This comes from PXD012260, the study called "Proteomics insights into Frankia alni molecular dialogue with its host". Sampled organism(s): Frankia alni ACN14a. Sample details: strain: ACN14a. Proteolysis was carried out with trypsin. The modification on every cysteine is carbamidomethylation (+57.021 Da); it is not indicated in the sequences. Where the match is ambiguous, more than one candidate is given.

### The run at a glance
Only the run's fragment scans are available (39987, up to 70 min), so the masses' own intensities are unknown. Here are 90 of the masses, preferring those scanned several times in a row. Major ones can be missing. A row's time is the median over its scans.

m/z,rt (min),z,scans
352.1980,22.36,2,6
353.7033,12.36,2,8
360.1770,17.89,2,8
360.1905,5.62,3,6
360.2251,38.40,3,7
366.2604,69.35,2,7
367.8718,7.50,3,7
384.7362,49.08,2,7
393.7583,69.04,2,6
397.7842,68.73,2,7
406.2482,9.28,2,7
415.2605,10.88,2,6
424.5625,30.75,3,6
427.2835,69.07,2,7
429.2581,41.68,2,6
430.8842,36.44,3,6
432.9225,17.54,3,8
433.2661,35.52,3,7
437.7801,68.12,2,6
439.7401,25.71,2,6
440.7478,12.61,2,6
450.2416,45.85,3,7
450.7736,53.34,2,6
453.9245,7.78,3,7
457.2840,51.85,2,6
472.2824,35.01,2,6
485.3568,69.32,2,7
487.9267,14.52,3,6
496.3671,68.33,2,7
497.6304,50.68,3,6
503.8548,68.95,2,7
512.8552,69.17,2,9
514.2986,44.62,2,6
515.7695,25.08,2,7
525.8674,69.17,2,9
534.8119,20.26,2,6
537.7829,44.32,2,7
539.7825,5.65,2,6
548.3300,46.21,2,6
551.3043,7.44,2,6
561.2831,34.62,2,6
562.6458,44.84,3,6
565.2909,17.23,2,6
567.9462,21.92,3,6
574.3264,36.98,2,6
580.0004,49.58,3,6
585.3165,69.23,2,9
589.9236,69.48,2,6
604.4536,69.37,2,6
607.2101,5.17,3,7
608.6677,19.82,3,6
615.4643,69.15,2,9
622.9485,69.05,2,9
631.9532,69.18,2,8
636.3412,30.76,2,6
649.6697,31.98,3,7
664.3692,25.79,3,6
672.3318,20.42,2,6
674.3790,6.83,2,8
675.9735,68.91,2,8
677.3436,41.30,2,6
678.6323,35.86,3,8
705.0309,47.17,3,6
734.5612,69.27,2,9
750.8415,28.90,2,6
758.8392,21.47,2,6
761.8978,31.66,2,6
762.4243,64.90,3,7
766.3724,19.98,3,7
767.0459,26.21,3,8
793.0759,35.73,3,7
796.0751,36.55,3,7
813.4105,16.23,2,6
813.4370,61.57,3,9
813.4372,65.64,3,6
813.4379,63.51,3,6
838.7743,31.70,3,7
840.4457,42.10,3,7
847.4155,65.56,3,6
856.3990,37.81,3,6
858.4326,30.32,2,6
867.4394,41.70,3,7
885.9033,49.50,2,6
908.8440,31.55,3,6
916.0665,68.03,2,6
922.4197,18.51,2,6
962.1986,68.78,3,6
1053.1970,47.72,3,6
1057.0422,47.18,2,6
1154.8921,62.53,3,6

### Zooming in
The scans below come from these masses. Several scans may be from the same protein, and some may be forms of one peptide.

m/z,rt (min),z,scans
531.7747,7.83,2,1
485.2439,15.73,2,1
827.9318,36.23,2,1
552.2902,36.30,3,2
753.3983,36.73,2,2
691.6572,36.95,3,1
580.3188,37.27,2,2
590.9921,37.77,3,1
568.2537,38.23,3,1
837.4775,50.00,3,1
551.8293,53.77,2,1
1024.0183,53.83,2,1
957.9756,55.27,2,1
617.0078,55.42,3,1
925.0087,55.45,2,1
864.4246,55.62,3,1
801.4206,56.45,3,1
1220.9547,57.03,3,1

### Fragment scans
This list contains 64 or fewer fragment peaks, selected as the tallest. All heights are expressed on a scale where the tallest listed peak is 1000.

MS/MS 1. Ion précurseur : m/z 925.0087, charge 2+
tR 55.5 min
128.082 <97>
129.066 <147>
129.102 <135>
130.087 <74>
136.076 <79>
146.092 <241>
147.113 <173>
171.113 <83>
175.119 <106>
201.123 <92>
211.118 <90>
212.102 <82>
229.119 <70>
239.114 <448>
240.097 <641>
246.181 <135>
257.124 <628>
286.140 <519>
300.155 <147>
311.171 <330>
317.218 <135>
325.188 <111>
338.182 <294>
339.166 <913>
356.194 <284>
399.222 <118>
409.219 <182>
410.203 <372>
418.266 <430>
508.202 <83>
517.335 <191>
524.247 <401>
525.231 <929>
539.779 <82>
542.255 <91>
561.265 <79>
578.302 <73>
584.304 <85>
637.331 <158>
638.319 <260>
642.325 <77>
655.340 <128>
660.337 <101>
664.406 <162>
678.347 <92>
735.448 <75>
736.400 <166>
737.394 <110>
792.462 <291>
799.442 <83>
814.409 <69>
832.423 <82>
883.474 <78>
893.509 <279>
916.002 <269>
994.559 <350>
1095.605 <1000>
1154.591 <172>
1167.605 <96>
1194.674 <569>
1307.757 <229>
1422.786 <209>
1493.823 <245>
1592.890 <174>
Annotated peaks: 129.066: internal-GA; 129.102: y1-H2O; 130.087: y1-NH3; 147.113: y1; 171.113: internal-VA; 201.123: internal-VT; 229.119: internal-DL; 239.114: b2-H2O; 240.097: b2-NH3; 246.181: y2; 257.124: b2; 286.140: internal-VAD; 300.155: internal-ADL; 317.218: y3; 338.182: b3-H2O; 339.166: b3-NH3; 356.194: b3; 399.222: internal-VADL; 409.219: b4-H2O; 410.203: b4-NH3; 418.266: y4; 517.335: y5; 524.247: b5-H2O; 525.231: b5-NH3; 542.255: b5; 637.331: b6-H2O; 638.319: b6-NH3; 655.340: b6; 664.406: y6; 736.400: b7-H2O; 792.462: y8; 893.509: y9; 916.002: p-H2O(2+); 994.559: y10; 1095.605: y11; 1167.605: b12-H2O; 1194.674: y12; 1307.757: y13; 1422.786: y14; 1493.823: y15; 1592.890: y16
Plausible peptides:
#1 QQVADLVTTTGAFVTAVK	secure
Protein: Lipoprotein (FRAAL1402, Q0RQW2)

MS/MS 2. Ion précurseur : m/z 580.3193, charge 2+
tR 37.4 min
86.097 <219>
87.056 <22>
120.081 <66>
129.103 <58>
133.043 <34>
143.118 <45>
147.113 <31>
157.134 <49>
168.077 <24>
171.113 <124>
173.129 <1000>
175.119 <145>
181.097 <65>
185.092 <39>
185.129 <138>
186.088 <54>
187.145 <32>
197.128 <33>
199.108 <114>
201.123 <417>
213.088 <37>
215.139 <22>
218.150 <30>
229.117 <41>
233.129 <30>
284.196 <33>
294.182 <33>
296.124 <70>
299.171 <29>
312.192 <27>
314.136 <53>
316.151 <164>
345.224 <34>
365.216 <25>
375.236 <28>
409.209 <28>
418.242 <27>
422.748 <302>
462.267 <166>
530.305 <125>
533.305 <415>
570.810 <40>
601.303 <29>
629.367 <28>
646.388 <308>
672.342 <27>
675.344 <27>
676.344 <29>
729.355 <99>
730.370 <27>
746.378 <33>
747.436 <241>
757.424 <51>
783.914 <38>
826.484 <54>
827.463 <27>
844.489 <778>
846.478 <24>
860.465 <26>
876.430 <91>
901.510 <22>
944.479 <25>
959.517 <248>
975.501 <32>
Annotated peaks: 86.097: L/I immonium; 157.134: internal-LA-CO; 171.113: internal-PT-CO; 173.129: a2; 175.119: y1; 181.097: internal-PT-H2O; 185.092: internal-DP-CO; 185.129: internal-LA; 187.145: internal-TL-CO; 197.128: internal-TL-H2O; 199.108: internal-PT; 201.123: b2; 213.088: internal-DP; 215.139: internal-TL; 229.117: internal-LD; 294.182: internal-PTL-H2O; 296.124: internal-DPT-H2O; 312.192: internal-PTL; 314.136: internal-DPT; 316.151: b3; 365.216: y7-H2O(2+); 375.236: y3; 422.748: y8(2+); 462.267: y4; 533.305: y5; 629.367: y6-NH3; 646.388: y6; 747.436: y7; 826.484: y8-H2O; 827.463: y8-NH3; 844.489: y8; 959.517: y9
Plausible peptides:
#1 SLDPTLASTVR	secure
Protein: Lipoprotein (FRAAL1402, Q0RQW2)
Probable co-eluting peptide: QGLLAAADAATR, charge 2, m/z 579.32; its peaks: 186.088: b2; 299.171: b3; 418.242: y4; 675.344: y7; 746.378: y8

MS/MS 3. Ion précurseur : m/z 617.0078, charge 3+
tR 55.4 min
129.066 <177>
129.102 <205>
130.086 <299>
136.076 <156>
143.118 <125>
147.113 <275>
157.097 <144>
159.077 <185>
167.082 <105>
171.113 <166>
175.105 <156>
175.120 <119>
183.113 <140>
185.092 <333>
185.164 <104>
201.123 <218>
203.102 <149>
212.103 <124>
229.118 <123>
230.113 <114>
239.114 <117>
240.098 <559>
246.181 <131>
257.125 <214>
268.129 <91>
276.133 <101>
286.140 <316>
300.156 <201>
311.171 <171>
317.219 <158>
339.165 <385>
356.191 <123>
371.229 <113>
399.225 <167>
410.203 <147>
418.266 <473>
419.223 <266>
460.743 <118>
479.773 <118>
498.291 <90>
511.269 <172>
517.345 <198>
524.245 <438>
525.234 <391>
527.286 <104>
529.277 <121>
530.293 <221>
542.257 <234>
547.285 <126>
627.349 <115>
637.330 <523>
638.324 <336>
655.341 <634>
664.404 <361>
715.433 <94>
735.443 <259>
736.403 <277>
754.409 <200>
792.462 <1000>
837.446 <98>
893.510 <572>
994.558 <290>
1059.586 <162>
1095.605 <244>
The same neutral mass as scan 1, in a different charge state and at about the same time. Shared peaks include that scan's y2, y3, y4, y6, y8, y9, y10 and y11.
Annotated peaks: 129.066: internal-GA; 129.102: y1-H2O; 130.086: y1-NH3; 143.118: internal-VA-CO; 147.113: y1; 159.077: internal-TG; 171.113: internal-VA; 185.092: internal-TT-H2O; 201.123: y4-NH3(2+); 203.102: internal-TT; 212.103: internal-TGA-H2O; 229.118: internal-DL; 230.113: internal-TGA; 239.114: b2-H2O; 240.098: b2-NH3; 246.181: y2; 257.125: b2; 276.133: internal-GAF; 286.140: internal-VAD; 300.156: internal-ADL; 317.219: y3; 339.165: b3-NH3; 356.191: b3; 371.229: internal-VTAV; 399.225: internal-VADL; 410.203: b4-NH3; 418.266: y4; 524.245: b5-H2O; 525.234: b5-NH3; 542.257: b5; 627.349: a6; 637.330: b6-H2O; 655.341: b6; 664.404: y6; 735.443: y7; 736.403: b7-H2O; 754.409: b7; 792.462: y8; 837.446: b8-H2O; 893.510: y9; 994.558: y10; 1095.605: y11
Plausible peptides:
#1 QQVADLVTTTGAFVTAVK	secure
Protein: Lipoprotein (FRAAL1402, Q0RQW2)

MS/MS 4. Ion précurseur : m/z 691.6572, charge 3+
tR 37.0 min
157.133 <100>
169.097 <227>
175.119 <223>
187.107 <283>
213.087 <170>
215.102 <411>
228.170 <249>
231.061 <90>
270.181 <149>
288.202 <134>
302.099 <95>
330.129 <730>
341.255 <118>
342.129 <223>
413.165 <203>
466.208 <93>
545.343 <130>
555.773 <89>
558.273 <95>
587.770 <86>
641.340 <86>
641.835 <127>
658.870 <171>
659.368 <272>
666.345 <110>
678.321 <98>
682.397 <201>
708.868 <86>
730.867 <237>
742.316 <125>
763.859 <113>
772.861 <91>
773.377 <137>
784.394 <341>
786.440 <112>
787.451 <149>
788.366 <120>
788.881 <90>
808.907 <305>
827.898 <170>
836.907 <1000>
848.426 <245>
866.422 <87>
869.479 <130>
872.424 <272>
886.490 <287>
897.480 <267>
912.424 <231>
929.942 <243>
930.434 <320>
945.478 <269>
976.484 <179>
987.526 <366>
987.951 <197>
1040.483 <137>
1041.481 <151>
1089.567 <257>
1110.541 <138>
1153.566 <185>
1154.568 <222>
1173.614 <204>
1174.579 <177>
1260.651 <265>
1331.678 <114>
Annotated peaks: 169.097: internal-AP; 187.107: a2; 213.087: internal-PD; 215.102: b2; 231.061: internal-DD; 302.099: internal-DDA; 330.129: b3; 342.129: internal-PDE; 413.165: internal-APDE; 545.343: y4; 666.345: y11(2+); 682.397: y5; 730.867: y12(2+); 827.898: y14-H2O(2+); 836.907: y14(2+); 872.424: y15(2+); 886.490: y7; 929.942: y16(2+); 987.526: y8; 1173.614: y9; 1260.651: y10; 1331.678: y11
Plausible peptides:
#1 VDDAPDEASWTGFHRLEK	probable
Protein: Lipoprotein (FRAAL1402, Q0RQW2)

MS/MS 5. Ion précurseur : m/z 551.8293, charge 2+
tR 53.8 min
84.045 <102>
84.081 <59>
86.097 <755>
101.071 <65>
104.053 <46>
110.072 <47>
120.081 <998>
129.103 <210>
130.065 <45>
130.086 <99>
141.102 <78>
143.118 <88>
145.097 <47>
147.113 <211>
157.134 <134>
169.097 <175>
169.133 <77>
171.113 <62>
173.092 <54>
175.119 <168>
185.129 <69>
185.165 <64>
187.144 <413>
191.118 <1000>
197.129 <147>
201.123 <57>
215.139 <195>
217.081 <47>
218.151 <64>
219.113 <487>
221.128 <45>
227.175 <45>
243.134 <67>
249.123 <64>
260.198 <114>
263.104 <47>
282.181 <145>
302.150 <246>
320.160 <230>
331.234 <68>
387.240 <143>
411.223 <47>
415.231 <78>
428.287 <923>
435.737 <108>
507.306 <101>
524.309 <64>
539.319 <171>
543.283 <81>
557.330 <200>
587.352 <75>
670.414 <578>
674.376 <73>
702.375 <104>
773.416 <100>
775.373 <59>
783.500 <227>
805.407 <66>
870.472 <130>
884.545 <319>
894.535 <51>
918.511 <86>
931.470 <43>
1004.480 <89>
Annotated peaks: 84.045: E-H2O immonium; 84.081: K-NH3 immonium; 86.097: L/I immonium; 120.081: F immonium; 129.103: y1-H2O; 130.086: y1-NH3; 141.102: internal-PA-CO; 147.113: y1; 157.134: internal-AL-CO; 169.097: internal-PA; 185.129: internal-AL; 187.144: internal-TL-CO; 191.118: a2; 197.129: internal-TL-H2O; 215.139: internal-TL; 219.113: b2; 221.128: internal-FT-CO; 227.175: internal-LL; 243.134: internal-LE; 249.123: internal-FT; 260.198: y2; 282.181: internal-PAL; 302.150: b3-H2O; 320.160: b3; 331.234: y3; 411.223: internal-LEPA; 415.231: b4-H2O; 428.287: y4; 507.306: y9-H2O(2+); 539.319: y5-H2O; 557.330: y5; 670.414: y6; 783.500: y7; 884.545: y8
Plausible peptides:
#1 AFTLLEPALK	secure
Protein: Lipoprotein (FRAAL1402, Q0RQW2)

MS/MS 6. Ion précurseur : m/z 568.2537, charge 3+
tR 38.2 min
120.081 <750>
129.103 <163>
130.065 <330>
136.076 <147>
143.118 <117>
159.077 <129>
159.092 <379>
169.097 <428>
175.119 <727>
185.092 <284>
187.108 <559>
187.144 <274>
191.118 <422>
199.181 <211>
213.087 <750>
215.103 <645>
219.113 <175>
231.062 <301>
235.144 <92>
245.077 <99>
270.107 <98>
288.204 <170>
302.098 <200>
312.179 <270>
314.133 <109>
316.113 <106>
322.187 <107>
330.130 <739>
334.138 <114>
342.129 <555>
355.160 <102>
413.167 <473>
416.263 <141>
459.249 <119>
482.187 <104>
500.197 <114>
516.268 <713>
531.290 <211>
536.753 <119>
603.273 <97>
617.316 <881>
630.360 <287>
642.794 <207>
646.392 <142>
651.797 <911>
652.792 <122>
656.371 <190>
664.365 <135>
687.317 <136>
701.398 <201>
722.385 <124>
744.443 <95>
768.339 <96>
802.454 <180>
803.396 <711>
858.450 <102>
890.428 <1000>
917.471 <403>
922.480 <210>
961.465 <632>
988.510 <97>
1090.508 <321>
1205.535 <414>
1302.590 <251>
Against scan 4, this peptide measures about 370.21 Da lighter. The peaks in common include scan 4's b2 and b3. Moved by the same mass: scan 4's y5 to 312.179 (y2 here), y7 to 516.268 (y4 here), y8 to 617.316 (y5 here), y9 to 803.396 (y6 here), y10 to 890.428 (y7 here).
Annotated peaks: 120.081: F immonium; 159.077: internal-AS; 159.092: W immonium; 169.097: internal-AP; 175.119: y1; 185.092: internal-PD-CO; 187.108: a2; 213.087: internal-PD; 215.103: b2; 231.062: internal-DD; 245.077: internal-DE; 302.098: internal-DDA; 312.179: y2; 316.113: internal-DEA; 330.130: b3; 342.129: internal-PDE; 413.167: internal-APDE; 459.249: y3; 500.197: internal-PDEAS; 516.268: y4; 536.753: y9-H2O(2+); 603.273: y10(2+); 617.316: y5; 642.794: y11-H2O(2+); 651.797: y11(2+); 687.317: y12(2+); 803.396: y6; 890.428: y7; 961.465: y8; 1090.508: y9; 1205.535: y10; 1302.590: y11
Plausible peptides:
#1 VDDAPDEASWTGFHR	secure
Protein: Lipoprotein (FRAAL1402, Q0RQW2)

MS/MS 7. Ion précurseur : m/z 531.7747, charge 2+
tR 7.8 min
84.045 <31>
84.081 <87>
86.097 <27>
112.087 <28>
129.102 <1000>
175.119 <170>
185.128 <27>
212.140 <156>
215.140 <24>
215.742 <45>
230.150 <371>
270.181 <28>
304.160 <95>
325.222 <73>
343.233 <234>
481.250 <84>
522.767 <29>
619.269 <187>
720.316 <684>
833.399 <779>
Annotated peaks: 84.045: E-H2O immonium; 84.081: K-NH3 immonium; 86.097: L/I immonium; 112.087: R-NH3 immonium; 175.119: y1; 212.140: b2-H2O; 215.140: internal-IT; 230.150: b2; 304.160: y2; 325.222: b3-H2O; 343.233: b3; 481.250: y8(2+); 522.767: p-H2O(2+); 619.269: y5; 720.316: y6; 833.399: y7
Plausible peptides:
#1 TKITGEEER	secure
Protein: Lipoprotein (FRAAL1402, Q0RQW2)

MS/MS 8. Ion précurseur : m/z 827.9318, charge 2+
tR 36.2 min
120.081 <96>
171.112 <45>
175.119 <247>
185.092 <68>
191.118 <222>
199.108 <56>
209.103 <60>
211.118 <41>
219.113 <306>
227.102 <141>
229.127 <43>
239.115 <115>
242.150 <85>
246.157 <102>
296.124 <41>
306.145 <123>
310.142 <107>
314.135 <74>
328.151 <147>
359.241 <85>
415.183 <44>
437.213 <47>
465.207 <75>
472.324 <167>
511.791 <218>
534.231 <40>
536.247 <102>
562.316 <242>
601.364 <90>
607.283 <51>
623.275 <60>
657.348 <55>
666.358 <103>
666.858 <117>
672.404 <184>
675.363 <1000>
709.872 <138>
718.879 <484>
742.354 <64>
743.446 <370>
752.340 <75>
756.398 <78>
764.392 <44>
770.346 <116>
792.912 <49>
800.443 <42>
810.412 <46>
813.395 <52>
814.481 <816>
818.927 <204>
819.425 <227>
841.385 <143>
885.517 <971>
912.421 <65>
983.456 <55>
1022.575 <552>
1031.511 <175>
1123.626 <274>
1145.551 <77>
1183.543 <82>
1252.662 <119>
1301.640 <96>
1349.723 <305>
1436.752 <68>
Annotated peaks: 120.081: F immonium; 175.119: y1; 185.092: internal-SP; 191.118: a2; 199.108: internal-PE-CO; 209.103: internal-HA; 211.118: internal-TH-CO; 219.113: b2; 227.102: internal-PE; 229.127: y2-NH3; 239.115: internal-TH; 246.157: y2; 296.124: internal-SPE-H2O; 306.145: b3; 310.142: internal-PET-H2O; 314.135: internal-SPE; 328.151: internal-PET; 359.241: y3; 415.183: internal-SPET; 465.207: internal-PETH; 472.324: y4; 511.791: y10(2+); 536.247: internal-PETHA; 562.316: y11(2+); 601.364: y5; 607.283: internal-PETHAA; 666.358: y13-H2O(2+); 666.858: y13-H2O(2+) M+1; 672.404: y6; 675.363: y13(2+); 709.872: y14-H2O(2+); 718.879: y14(2+); 742.354: a7; 743.446: y7; 752.340: b7-H2O; 770.346: b7; 813.395: a8; 814.481: y8; 818.927: p-H2O(2+); 819.425: p-NH3(2+); 841.385: b8; 885.517: y9; 912.421: b9; 983.456: b10; 1022.575: y10; 1123.626: y11; 1183.543: b12; 1252.662: y12; 1349.723: y13; 1436.752: y14
Plausible peptides:
#1 AFSPETHAAAAEIIAR	secure
Protein: NADH-quinone oxidoreductase chain E (NADH dehydrogenase I, chain E) (NDH-1, chain E) (nuoE, Q0RRW4)

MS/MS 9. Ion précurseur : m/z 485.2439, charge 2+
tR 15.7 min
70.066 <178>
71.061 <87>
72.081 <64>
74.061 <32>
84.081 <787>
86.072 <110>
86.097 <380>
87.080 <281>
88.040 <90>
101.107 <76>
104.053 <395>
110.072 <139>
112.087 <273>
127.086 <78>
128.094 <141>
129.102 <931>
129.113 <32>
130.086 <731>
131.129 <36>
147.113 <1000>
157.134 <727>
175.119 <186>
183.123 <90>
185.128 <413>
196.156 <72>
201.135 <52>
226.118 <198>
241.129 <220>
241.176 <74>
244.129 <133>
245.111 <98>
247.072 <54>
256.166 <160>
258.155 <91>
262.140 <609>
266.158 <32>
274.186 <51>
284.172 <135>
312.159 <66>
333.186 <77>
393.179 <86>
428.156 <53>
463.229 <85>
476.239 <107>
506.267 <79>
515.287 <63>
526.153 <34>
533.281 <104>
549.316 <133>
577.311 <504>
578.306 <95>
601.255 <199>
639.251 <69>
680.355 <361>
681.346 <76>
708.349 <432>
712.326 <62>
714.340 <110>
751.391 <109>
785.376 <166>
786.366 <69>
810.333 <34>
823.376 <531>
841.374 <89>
Annotated peaks: 74.061: a1; 84.081: K-NH3 immonium; 88.040: D immonium; 101.107: K immonium; 104.053: M immonium; 112.087: R-NH3 immonium; 129.102: y1-H2O; 129.113: R immonium; 130.086: y1-NH3; 147.113: y1; 241.129: b2-NH3; 244.129: y2-H2O; 245.111: y2-NH3; 258.155: b2; 262.140: y2; 393.179: y3; 476.239: p-H2O(2+); 506.267: b4; 549.316: a5; 577.311: b5; 680.355: a6; 708.349: b6; 712.326: y6; 823.376: b7
Plausible peptides:
#1 TRFTAMDK	secure
Protein: Lipoprotein (FRAAL1402, Q0RQW2)

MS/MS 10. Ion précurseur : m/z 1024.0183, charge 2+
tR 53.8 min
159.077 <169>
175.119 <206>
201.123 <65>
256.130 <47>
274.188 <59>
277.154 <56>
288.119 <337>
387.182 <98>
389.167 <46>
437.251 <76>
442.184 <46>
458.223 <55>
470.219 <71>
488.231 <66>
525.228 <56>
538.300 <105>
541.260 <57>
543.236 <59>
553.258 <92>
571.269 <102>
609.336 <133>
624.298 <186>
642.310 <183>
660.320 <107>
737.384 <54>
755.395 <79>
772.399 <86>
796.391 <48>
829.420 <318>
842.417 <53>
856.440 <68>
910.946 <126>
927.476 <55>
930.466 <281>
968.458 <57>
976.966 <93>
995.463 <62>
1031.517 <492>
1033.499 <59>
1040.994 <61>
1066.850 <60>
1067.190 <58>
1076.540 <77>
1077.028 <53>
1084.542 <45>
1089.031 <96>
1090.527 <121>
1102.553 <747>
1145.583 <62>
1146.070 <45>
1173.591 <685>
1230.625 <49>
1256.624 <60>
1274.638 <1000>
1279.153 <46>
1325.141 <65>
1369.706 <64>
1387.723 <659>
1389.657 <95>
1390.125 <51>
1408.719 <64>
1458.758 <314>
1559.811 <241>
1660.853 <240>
Annotated peaks: 159.077: b2; 175.119: y1; 201.123: internal-VT; 274.188: y2; 288.119: b3; 437.251: y3; 488.231: b5; 538.300: y4; 571.269: b6-H2O; 609.336: y5; 642.310: b7-H2O; 660.320: b7; 755.395: b8-H2O; 772.399: y6; 829.420: y7; 856.440: b9-H2O; 927.476: b10-H2O; 930.466: y8; 1031.517: y9; 1084.542: y10-H2O; 1102.553: y10; 1173.591: y11; 1256.624: y12-H2O; 1274.638: y12; 1369.706: y13-H2O; 1387.723: y13; 1458.758: y14; 1559.811: y15; 1660.853: y16
Plausible peptides:
#1 SAEVTTALTAATTGYATYVR	secure
Protein: Lipoprotein (FRAAL1402, Q0RQW2)

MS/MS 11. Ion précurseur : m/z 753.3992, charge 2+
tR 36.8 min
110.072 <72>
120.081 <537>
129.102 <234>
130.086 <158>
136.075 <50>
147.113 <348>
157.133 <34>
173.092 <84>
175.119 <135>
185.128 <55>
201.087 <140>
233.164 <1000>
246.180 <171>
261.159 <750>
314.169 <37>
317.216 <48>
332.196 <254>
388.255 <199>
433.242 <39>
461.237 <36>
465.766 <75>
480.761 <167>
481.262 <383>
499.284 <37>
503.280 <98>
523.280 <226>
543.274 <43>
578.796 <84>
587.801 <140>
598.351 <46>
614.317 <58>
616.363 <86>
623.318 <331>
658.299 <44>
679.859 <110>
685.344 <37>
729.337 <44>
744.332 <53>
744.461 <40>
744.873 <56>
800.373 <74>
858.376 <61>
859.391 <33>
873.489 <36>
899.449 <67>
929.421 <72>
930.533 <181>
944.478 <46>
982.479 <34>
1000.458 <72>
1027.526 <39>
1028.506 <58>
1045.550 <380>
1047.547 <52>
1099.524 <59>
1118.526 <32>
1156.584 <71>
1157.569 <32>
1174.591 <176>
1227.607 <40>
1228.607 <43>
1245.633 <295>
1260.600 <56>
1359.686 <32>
Annotated peaks: 120.081: F immonium; 129.102: y1-H2O; 130.086: y1-NH3; 147.113: y1; 157.133: internal-LA-CO; 173.092: internal-AE-CO; 185.128: internal-LA; 201.087: internal-AE; 233.164: a2; 246.180: y2; 261.159: b2; 314.169: internal-LAE; 317.216: y3; 332.196: b3; 388.255: y4; 433.242: a4; 461.237: b4; 465.766: y9(2+); 503.280: y5; 578.796: y11-NH3(2+); 598.351: y6-H2O; 614.317: y12-NH3(2+); 616.363: y6; 679.859: b13(2+); 744.461: y7; 930.533: y9; 1027.526: y10-NH3; 1099.524: b10-H2O; 1156.584: y11-NH3; 1227.607: y12-NH3; 1228.607: y12-NH3 M+1
Plausible peptides:
#1 FLAENGEKIDAAVK with an M+1 precursor	probable
Protein: Chaperone protein DnaK (dnaK, Q0RBC4)

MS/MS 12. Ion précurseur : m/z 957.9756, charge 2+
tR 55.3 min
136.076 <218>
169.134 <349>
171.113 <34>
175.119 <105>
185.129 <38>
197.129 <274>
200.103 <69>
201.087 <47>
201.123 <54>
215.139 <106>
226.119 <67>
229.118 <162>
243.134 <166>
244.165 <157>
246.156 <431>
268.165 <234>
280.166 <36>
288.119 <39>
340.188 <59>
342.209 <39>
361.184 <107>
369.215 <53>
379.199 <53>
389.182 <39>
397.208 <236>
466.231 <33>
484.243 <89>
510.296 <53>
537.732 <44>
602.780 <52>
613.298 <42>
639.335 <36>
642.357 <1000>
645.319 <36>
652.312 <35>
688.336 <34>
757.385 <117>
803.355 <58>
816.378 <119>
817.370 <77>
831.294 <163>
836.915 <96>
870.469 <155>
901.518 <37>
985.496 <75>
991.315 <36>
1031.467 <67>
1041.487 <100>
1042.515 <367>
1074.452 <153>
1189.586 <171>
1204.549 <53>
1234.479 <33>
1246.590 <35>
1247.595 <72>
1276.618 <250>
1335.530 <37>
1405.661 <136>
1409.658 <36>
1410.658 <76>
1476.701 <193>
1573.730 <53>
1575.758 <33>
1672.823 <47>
Annotated peaks: 169.134: internal-PV-CO; 171.113: internal-VA; 175.119: y1; 185.129: internal-AI; 197.129: internal-PV; 201.087: internal-AE; 201.123: internal-DL-CO; 215.139: a2; 229.118: internal-DL; 243.134: b2; 246.156: y2; 268.165: internal-PVA; 288.119: internal-AES; 340.188: b3; 361.184: y3; 397.208: internal-EPVA; 484.243: y9-H2O(2+); 510.296: b5; 639.335: b6; 642.357: y6; 757.385: y7; 836.915: y16(2+); 870.469: y8; 985.496: y9; 1042.515: y10; 1189.586: y11; 1276.618: y12; 1405.661: y13; 1476.701: y14; 1575.758: y15; 1672.823: y16
Plausible peptides:
#1 IEPVAESFGDLDPAIDAR	secure
Protein: Lipoprotein (FRAAL1402, Q0RQW2)

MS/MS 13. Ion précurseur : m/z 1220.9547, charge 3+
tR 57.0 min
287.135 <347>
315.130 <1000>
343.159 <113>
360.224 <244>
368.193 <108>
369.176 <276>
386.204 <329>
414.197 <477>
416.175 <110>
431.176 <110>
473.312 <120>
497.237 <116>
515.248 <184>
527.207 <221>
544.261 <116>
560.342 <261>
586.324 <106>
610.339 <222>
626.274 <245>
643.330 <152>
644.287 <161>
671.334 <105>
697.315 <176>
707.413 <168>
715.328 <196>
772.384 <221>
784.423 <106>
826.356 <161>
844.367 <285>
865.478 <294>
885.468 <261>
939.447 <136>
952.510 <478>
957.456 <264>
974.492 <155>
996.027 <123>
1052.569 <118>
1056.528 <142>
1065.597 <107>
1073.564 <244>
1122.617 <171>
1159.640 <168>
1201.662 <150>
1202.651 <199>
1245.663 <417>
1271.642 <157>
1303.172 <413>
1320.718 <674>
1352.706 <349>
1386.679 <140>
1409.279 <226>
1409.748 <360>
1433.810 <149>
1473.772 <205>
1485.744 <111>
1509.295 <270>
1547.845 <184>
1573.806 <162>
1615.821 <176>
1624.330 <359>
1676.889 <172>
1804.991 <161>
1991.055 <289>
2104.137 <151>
Annotated peaks: 287.135: a4; 315.130: b4; 360.224: y3; 386.204: a5; 414.197: b5; 431.176: internal-TEAE; 473.312: y4; 497.237: b6-H2O; 515.248: b6; 560.342: y5; 610.339: y12(2+); 626.274: b7-H2O; 644.287: b7; 697.315: b8-H2O; 707.413: y6; 715.328: b8; 826.356: b9-H2O; 844.367: b9; 865.478: y8; 939.447: b10-H2O; 952.510: y9; 957.456: b10; 996.027: y19(2+); 1052.569: y20(2+); 1056.528: b11; 1065.597: y10; 1122.617: y11; 1159.640: y22(2+); 1201.662: y12-H2O; 1202.651: y12-NH3; 1245.663: y24(2+); 1303.172: y25(2+); 1320.718: y13; 1352.706: y26(2+); 1433.810: y14; 1473.772: y28(2+); 1509.295: y29(2+); 1547.845: y15; 1573.806: y30(2+); 1615.821: y31-NH3(2+); 1624.330: y31(2+); 1676.889: y16; 1804.991: y17; 1991.055: y19; 2104.137: y20
Plausible peptides:
#1 GADAVTEAELVDGDTILGEKENLTPGLSGTFSLNVK	secure
Protein: Lipoprotein (FRAAL1402, Q0RQW2)

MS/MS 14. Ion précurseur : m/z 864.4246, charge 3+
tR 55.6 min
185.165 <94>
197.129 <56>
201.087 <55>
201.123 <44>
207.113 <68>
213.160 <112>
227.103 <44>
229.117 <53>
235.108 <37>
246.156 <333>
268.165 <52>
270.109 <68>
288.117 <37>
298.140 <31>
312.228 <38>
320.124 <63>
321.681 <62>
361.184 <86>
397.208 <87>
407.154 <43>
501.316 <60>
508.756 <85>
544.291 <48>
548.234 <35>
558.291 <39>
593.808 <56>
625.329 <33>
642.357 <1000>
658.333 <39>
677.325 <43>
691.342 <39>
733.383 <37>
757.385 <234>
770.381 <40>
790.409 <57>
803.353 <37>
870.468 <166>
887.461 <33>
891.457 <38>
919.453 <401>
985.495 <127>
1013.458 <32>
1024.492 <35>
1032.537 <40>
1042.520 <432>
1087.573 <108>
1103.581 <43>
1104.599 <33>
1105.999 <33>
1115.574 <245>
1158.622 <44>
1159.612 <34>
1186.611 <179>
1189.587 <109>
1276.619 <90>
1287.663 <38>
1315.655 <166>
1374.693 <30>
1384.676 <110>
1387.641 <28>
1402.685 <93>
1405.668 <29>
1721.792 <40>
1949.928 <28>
Relative to scan 12, the neutral mass is about 676.32 Da heavier. Recurring here: that scan's y6, y7, y8, y9, y10, y11, y12 and y13. Moved by the same mass: that scan's b2 to 919.453 (b7 here), b5 to 1186.611 (b10 here), b6 to 1315.655 (b11 here).
Annotated peaks: 197.129: internal-PV; 201.087: internal-AE; 201.123: a2; 207.113: internal-SF-CO; 227.103: internal-EP; 229.117: b2; 235.108: internal-SF; 246.156: y2; 268.165: internal-PVA; 270.109: internal-AES-H2O; 288.117: internal-AES; 320.124: internal-FGD; 321.681: y6(2+); 361.184: y3; 397.208: internal-EPVA; 407.154: internal-SFGD; 508.756: b8(2+); 558.291: b9(2+); 593.808: b10(2+); 625.329: y6-NH3; 642.357: y6; 658.333: b11(2+); 677.325: b5; 757.385: y7; 790.409: b6; 870.468: y8; 891.457: a7; 919.453: b7; 985.495: y9; 1042.520: y10; 1087.573: a9; 1115.574: b9; 1158.622: a10; 1186.611: b10; 1189.587: y11; 1276.619: y12; 1287.663: a11; 1315.655: b11; 1374.693: a12; 1384.676: b12-H2O; 1387.641: y13-H2O; 1402.685: b12; 1405.668: y13; 1721.792: b15; 1949.928: b17
Plausible peptides:
#1 LDYERIEPVAESFGDLDPAIDAR	secure
Protein: Lipoprotein (FRAAL1402, Q0RQW2)

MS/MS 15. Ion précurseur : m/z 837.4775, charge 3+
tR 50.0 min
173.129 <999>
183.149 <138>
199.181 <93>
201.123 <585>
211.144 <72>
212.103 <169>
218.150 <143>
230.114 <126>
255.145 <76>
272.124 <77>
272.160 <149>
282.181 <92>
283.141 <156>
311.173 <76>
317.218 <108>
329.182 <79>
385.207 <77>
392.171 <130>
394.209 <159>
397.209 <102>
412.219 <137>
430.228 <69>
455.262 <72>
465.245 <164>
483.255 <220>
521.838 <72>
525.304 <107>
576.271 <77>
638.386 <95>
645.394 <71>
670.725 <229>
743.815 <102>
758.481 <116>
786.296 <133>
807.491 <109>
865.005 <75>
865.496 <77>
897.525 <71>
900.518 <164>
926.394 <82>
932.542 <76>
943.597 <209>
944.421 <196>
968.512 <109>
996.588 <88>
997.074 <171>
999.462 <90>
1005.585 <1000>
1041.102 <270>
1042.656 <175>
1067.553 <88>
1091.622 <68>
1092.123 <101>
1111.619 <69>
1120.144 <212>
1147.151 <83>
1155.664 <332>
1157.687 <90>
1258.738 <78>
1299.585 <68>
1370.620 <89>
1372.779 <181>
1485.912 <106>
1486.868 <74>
Annotated peaks: 173.129: a2; 183.149: internal-PI-CO; 201.123: b2; 211.144: internal-PI; 212.103: internal-AGT-H2O; 218.150: y2; 230.114: internal-AGT; 272.124: internal-DVG; 272.160: b3; 282.181: internal-API; 311.173: b4-H2O; 317.218: y3; 329.182: b4; 397.209: internal-PIAD; 412.219: b5-H2O; 430.228: b5; 483.255: b6-H2O; 521.838: y10(2+); 525.304: internal-PIADK; 638.386: internal-PIADKL; 645.394: y6; 758.481: y7; 807.491: y15(2+); 865.005: y16(2+); 900.518: y17(2+); 943.597: y9; 996.588: y19-H2O(2+); 997.074: y19-NH3(2+); 1005.585: y19(2+); 1041.102: y20(2+); 1042.656: y10; 1091.622: y21(2+); 1092.123: y21(2+) M+1; 1111.619: y22-NH3(2+); 1120.144: y22(2+); 1147.151: b23(2+); 1155.664: y23(2+); 1157.687: y11; 1258.738: y12; 1372.779: y13
Plausible peptides:
#1 SLAGTAPIADKLNTDVGKLNTLVAK	secure
Protein: Lipoprotein (FRAAL1402, Q0RQW2)

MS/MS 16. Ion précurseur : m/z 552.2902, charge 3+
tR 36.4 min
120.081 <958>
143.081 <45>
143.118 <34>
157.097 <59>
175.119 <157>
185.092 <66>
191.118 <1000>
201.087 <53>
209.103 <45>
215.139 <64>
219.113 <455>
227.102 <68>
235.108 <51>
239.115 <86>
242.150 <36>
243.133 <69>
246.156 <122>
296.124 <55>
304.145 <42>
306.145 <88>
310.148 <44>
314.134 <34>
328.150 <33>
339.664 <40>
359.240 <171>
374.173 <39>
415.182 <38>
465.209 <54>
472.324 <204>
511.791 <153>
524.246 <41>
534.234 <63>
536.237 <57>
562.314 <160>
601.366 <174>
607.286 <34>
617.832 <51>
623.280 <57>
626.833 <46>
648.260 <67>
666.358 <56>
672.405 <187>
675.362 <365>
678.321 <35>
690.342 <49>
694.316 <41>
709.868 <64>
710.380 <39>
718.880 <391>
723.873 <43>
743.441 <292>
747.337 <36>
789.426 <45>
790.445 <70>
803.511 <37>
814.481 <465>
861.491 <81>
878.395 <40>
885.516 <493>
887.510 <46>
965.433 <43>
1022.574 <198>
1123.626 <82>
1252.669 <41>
The same neutral mass as scan 8, in a different charge state and at about the same time. The peaks in common include scan 8's y9, y10, y10(2+), y11, y11(2+), y12, y13(2+) and y14(2+).
Annotated peaks: 120.081: F immonium; 143.081: internal-AA; 157.097: internal-SP-CO; 175.119: y1; 185.092: internal-SP; 191.118: a2; 201.087: internal-AE; 209.103: internal-HA; 215.139: internal-EI-CO; 219.113: b2; 227.102: internal-PE; 235.108: internal-FS; 239.115: internal-TH; 243.133: internal-EI; 246.156: y2; 296.124: internal-SPE-H2O; 306.145: b3; 314.134: internal-SPE; 328.150: internal-PET; 359.240: y3; 415.182: internal-SPET; 465.209: internal-PETH; 472.324: y4; 511.791: y10(2+); 562.314: y11(2+); 601.366: y5; 607.286: internal-PETHAA; 617.832: y12-H2O(2+); 626.833: y12(2+); 666.358: y13-H2O(2+); 672.405: y6; 675.362: y13(2+); 709.868: y14-H2O(2+); 718.880: y14(2+); 743.441: y7; 814.481: y8; 885.516: y9; 1022.574: y10; 1123.626: y11; 1252.669: y12
Plausible peptides:
#1 AFSPETHAAAAEIIAR	secure
Protein: NADH-quinone oxidoreductase chain E (NADH dehydrogenase I, chain E) (NDH-1, chain E) (nuoE, Q0RRW4)

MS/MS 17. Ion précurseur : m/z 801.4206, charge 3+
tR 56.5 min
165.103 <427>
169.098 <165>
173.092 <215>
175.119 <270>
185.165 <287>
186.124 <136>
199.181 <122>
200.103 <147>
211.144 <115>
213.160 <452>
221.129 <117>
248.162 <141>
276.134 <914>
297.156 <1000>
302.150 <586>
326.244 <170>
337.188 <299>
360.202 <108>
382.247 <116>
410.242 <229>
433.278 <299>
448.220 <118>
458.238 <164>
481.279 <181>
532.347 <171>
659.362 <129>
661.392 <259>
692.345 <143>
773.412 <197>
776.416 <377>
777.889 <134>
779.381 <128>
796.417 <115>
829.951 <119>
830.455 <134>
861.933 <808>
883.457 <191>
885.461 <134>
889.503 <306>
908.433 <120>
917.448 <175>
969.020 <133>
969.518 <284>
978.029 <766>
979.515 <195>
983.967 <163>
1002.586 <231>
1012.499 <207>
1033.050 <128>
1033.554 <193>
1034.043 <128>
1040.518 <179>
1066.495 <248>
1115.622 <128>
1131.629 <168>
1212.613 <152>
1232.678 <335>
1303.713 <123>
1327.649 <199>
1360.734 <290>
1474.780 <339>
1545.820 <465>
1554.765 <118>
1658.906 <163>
Annotated peaks: 169.098: internal-PA; 173.092: b2; 186.124: internal-GK; 200.103: internal-AQ; 248.162: y2; 276.134: internal-FQ; 297.156: internal-QPA; 302.150: b3-H2O; 410.242: internal-PAQI; 433.278: y4; 448.220: b4; 481.279: internal-PAQIA; 532.347: y5; 661.392: y6; 773.412: y15(2+); 776.416: y7; 829.951: y16(2+); 830.455: y16(2+) M+1; 889.503: y8; 969.020: y19-H2O(2+); 969.518: y19-NH3(2+); 978.029: y19(2+); 1002.586: y9; 1033.050: y20-H2O(2+); 1033.554: y20-NH3(2+); 1131.629: y10; 1232.678: y11; 1303.713: y12; 1360.734: y13; 1474.780: y14; 1545.820: y15; 1658.906: y16
Plausible peptides:
#1 ATFQPAQIANGATELLDEVGKTK	secure
Protein: Lipoprotein (FRAAL1402, Q0RQW2)

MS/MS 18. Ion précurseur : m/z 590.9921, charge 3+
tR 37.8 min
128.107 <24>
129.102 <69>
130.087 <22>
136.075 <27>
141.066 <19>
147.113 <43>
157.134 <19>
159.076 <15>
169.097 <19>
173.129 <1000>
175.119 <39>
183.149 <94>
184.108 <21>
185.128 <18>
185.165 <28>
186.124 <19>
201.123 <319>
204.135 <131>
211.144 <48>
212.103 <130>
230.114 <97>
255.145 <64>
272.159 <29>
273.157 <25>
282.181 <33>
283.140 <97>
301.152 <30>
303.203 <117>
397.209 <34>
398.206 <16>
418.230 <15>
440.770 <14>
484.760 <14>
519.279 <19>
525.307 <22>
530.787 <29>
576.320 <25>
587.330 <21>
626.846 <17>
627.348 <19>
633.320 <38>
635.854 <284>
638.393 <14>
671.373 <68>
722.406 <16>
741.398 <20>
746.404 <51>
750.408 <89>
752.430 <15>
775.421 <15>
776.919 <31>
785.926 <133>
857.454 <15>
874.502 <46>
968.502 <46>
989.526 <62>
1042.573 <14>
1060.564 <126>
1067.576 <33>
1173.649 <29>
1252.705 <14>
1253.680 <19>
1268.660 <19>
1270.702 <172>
Compared with scan 15, this peptide measures about 739.46 Da lighter. Shared peaks include that scan's b2 and b3. Shifted by that mass: that scan's y9 to 204.135 (y2 here), y10 to 303.203 (y3 here), y11 to 418.230 (y4 here), y12 to 519.279 (y5 here), y13 to 633.320 (y6 here).
Annotated peaks: 129.102: y1-H2O; 130.087: y1-NH3; 141.066: internal-GT-H2O; 147.113: y1; 157.134: internal-LA-CO; 159.076: internal-GT; 169.097: internal-AP; 173.129: a2; 183.149: internal-PI-CO; 185.128: internal-LA; 186.124: y2-H2O; 201.123: b2; 204.135: y2; 211.144: internal-PI; 212.103: internal-AGT-H2O; 230.114: internal-AGT; 272.159: b3; 282.181: internal-API; 301.152: internal-AGTA; 303.203: y3; 397.209: internal-PIAD; 418.230: y4; 519.279: y5; 525.307: internal-PIADK; 530.787: y10(2+); 587.330: y11(2+); 626.846: b13(2+); 627.348: b13(2+) M+1; 633.320: y6; 635.854: y12(2+); 671.373: y13(2+); 741.398: y15-H2O(2+); 746.404: y7; 750.408: y15(2+); 775.421: b16-H2O(2+); 776.919: y16-H2O(2+); 785.926: y16(2+); 874.502: y8; 989.526: y9; 1060.564: y10; 1173.649: y11; 1253.680: y12-NH3; 1270.702: y12
Plausible peptides:
#1 SLAGTAPIADKLNTDVGK	secure
Protein: Lipoprotein (FRAAL1402, Q0RQW2)

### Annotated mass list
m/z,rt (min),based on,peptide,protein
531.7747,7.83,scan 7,TKITGEEER,Lipoprotein (Q0RQW2)
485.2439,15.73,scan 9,TRFTAMDK,Lipoprotein (Q0RQW2)
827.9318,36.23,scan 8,AFSPETHAAAAEIIAR,nuoE
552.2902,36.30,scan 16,AFSPETHAAAAEIIAR,nuoE
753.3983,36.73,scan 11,FLAENGEKIDAAVK with an M+1 precursor,dnaK
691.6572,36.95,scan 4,VDDAPDEASWTGFHRLEK,Lipoprotein (Q0RQW2)
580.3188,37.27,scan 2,SLDPTLASTVR,Lipoprotein (Q0RQW2)
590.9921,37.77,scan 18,SLAGTAPIADKLNTDVGK,Lipoprotein (Q0RQW2)
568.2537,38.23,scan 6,VDDAPDEASWTGFHR,Lipoprotein (Q0RQW2)
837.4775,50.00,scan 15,SLAGTAPIADKLNTDVGKLNTLVAK,Lipoprotein (Q0RQW2)
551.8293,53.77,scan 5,AFTLLEPALK,Lipoprotein (Q0RQW2)
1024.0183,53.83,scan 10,SAEVTTALTAATTGYATYVR,Lipoprotein (Q0RQW2)
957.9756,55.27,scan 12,IEPVAESFGDLDPAIDAR,Lipoprotein (Q0RQW2)
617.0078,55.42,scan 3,QQVADLVTTTGAFVTAVK,Lipoprotein (Q0RQW2)
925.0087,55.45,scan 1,QQVADLVTTTGAFVTAVK,Lipoprotein (Q0RQW2)
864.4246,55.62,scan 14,LDYERIEPVAESFGDLDPAIDAR,Lipoprotein (Q0RQW2)
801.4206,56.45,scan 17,ATFQPAQIANGATELLDEVGKTK,Lipoprotein (Q0RQW2)
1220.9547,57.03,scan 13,GADAVTEAELVDGDTILGEKENLTPGLSGTFSLNVK,Lipoprotein (Q0RQW2)

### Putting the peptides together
- Scans 1, 2, 3, 4, 5, 6, 7, 9, 10, 12, 13, 14, 15, 17 and 18: 14 peptides of Lipoprotein (FRAAL1402, Q0RQW2). These scans cover residues 5-40, 73-110, 126-166, 173-227 and 246-274 of its 319 residues.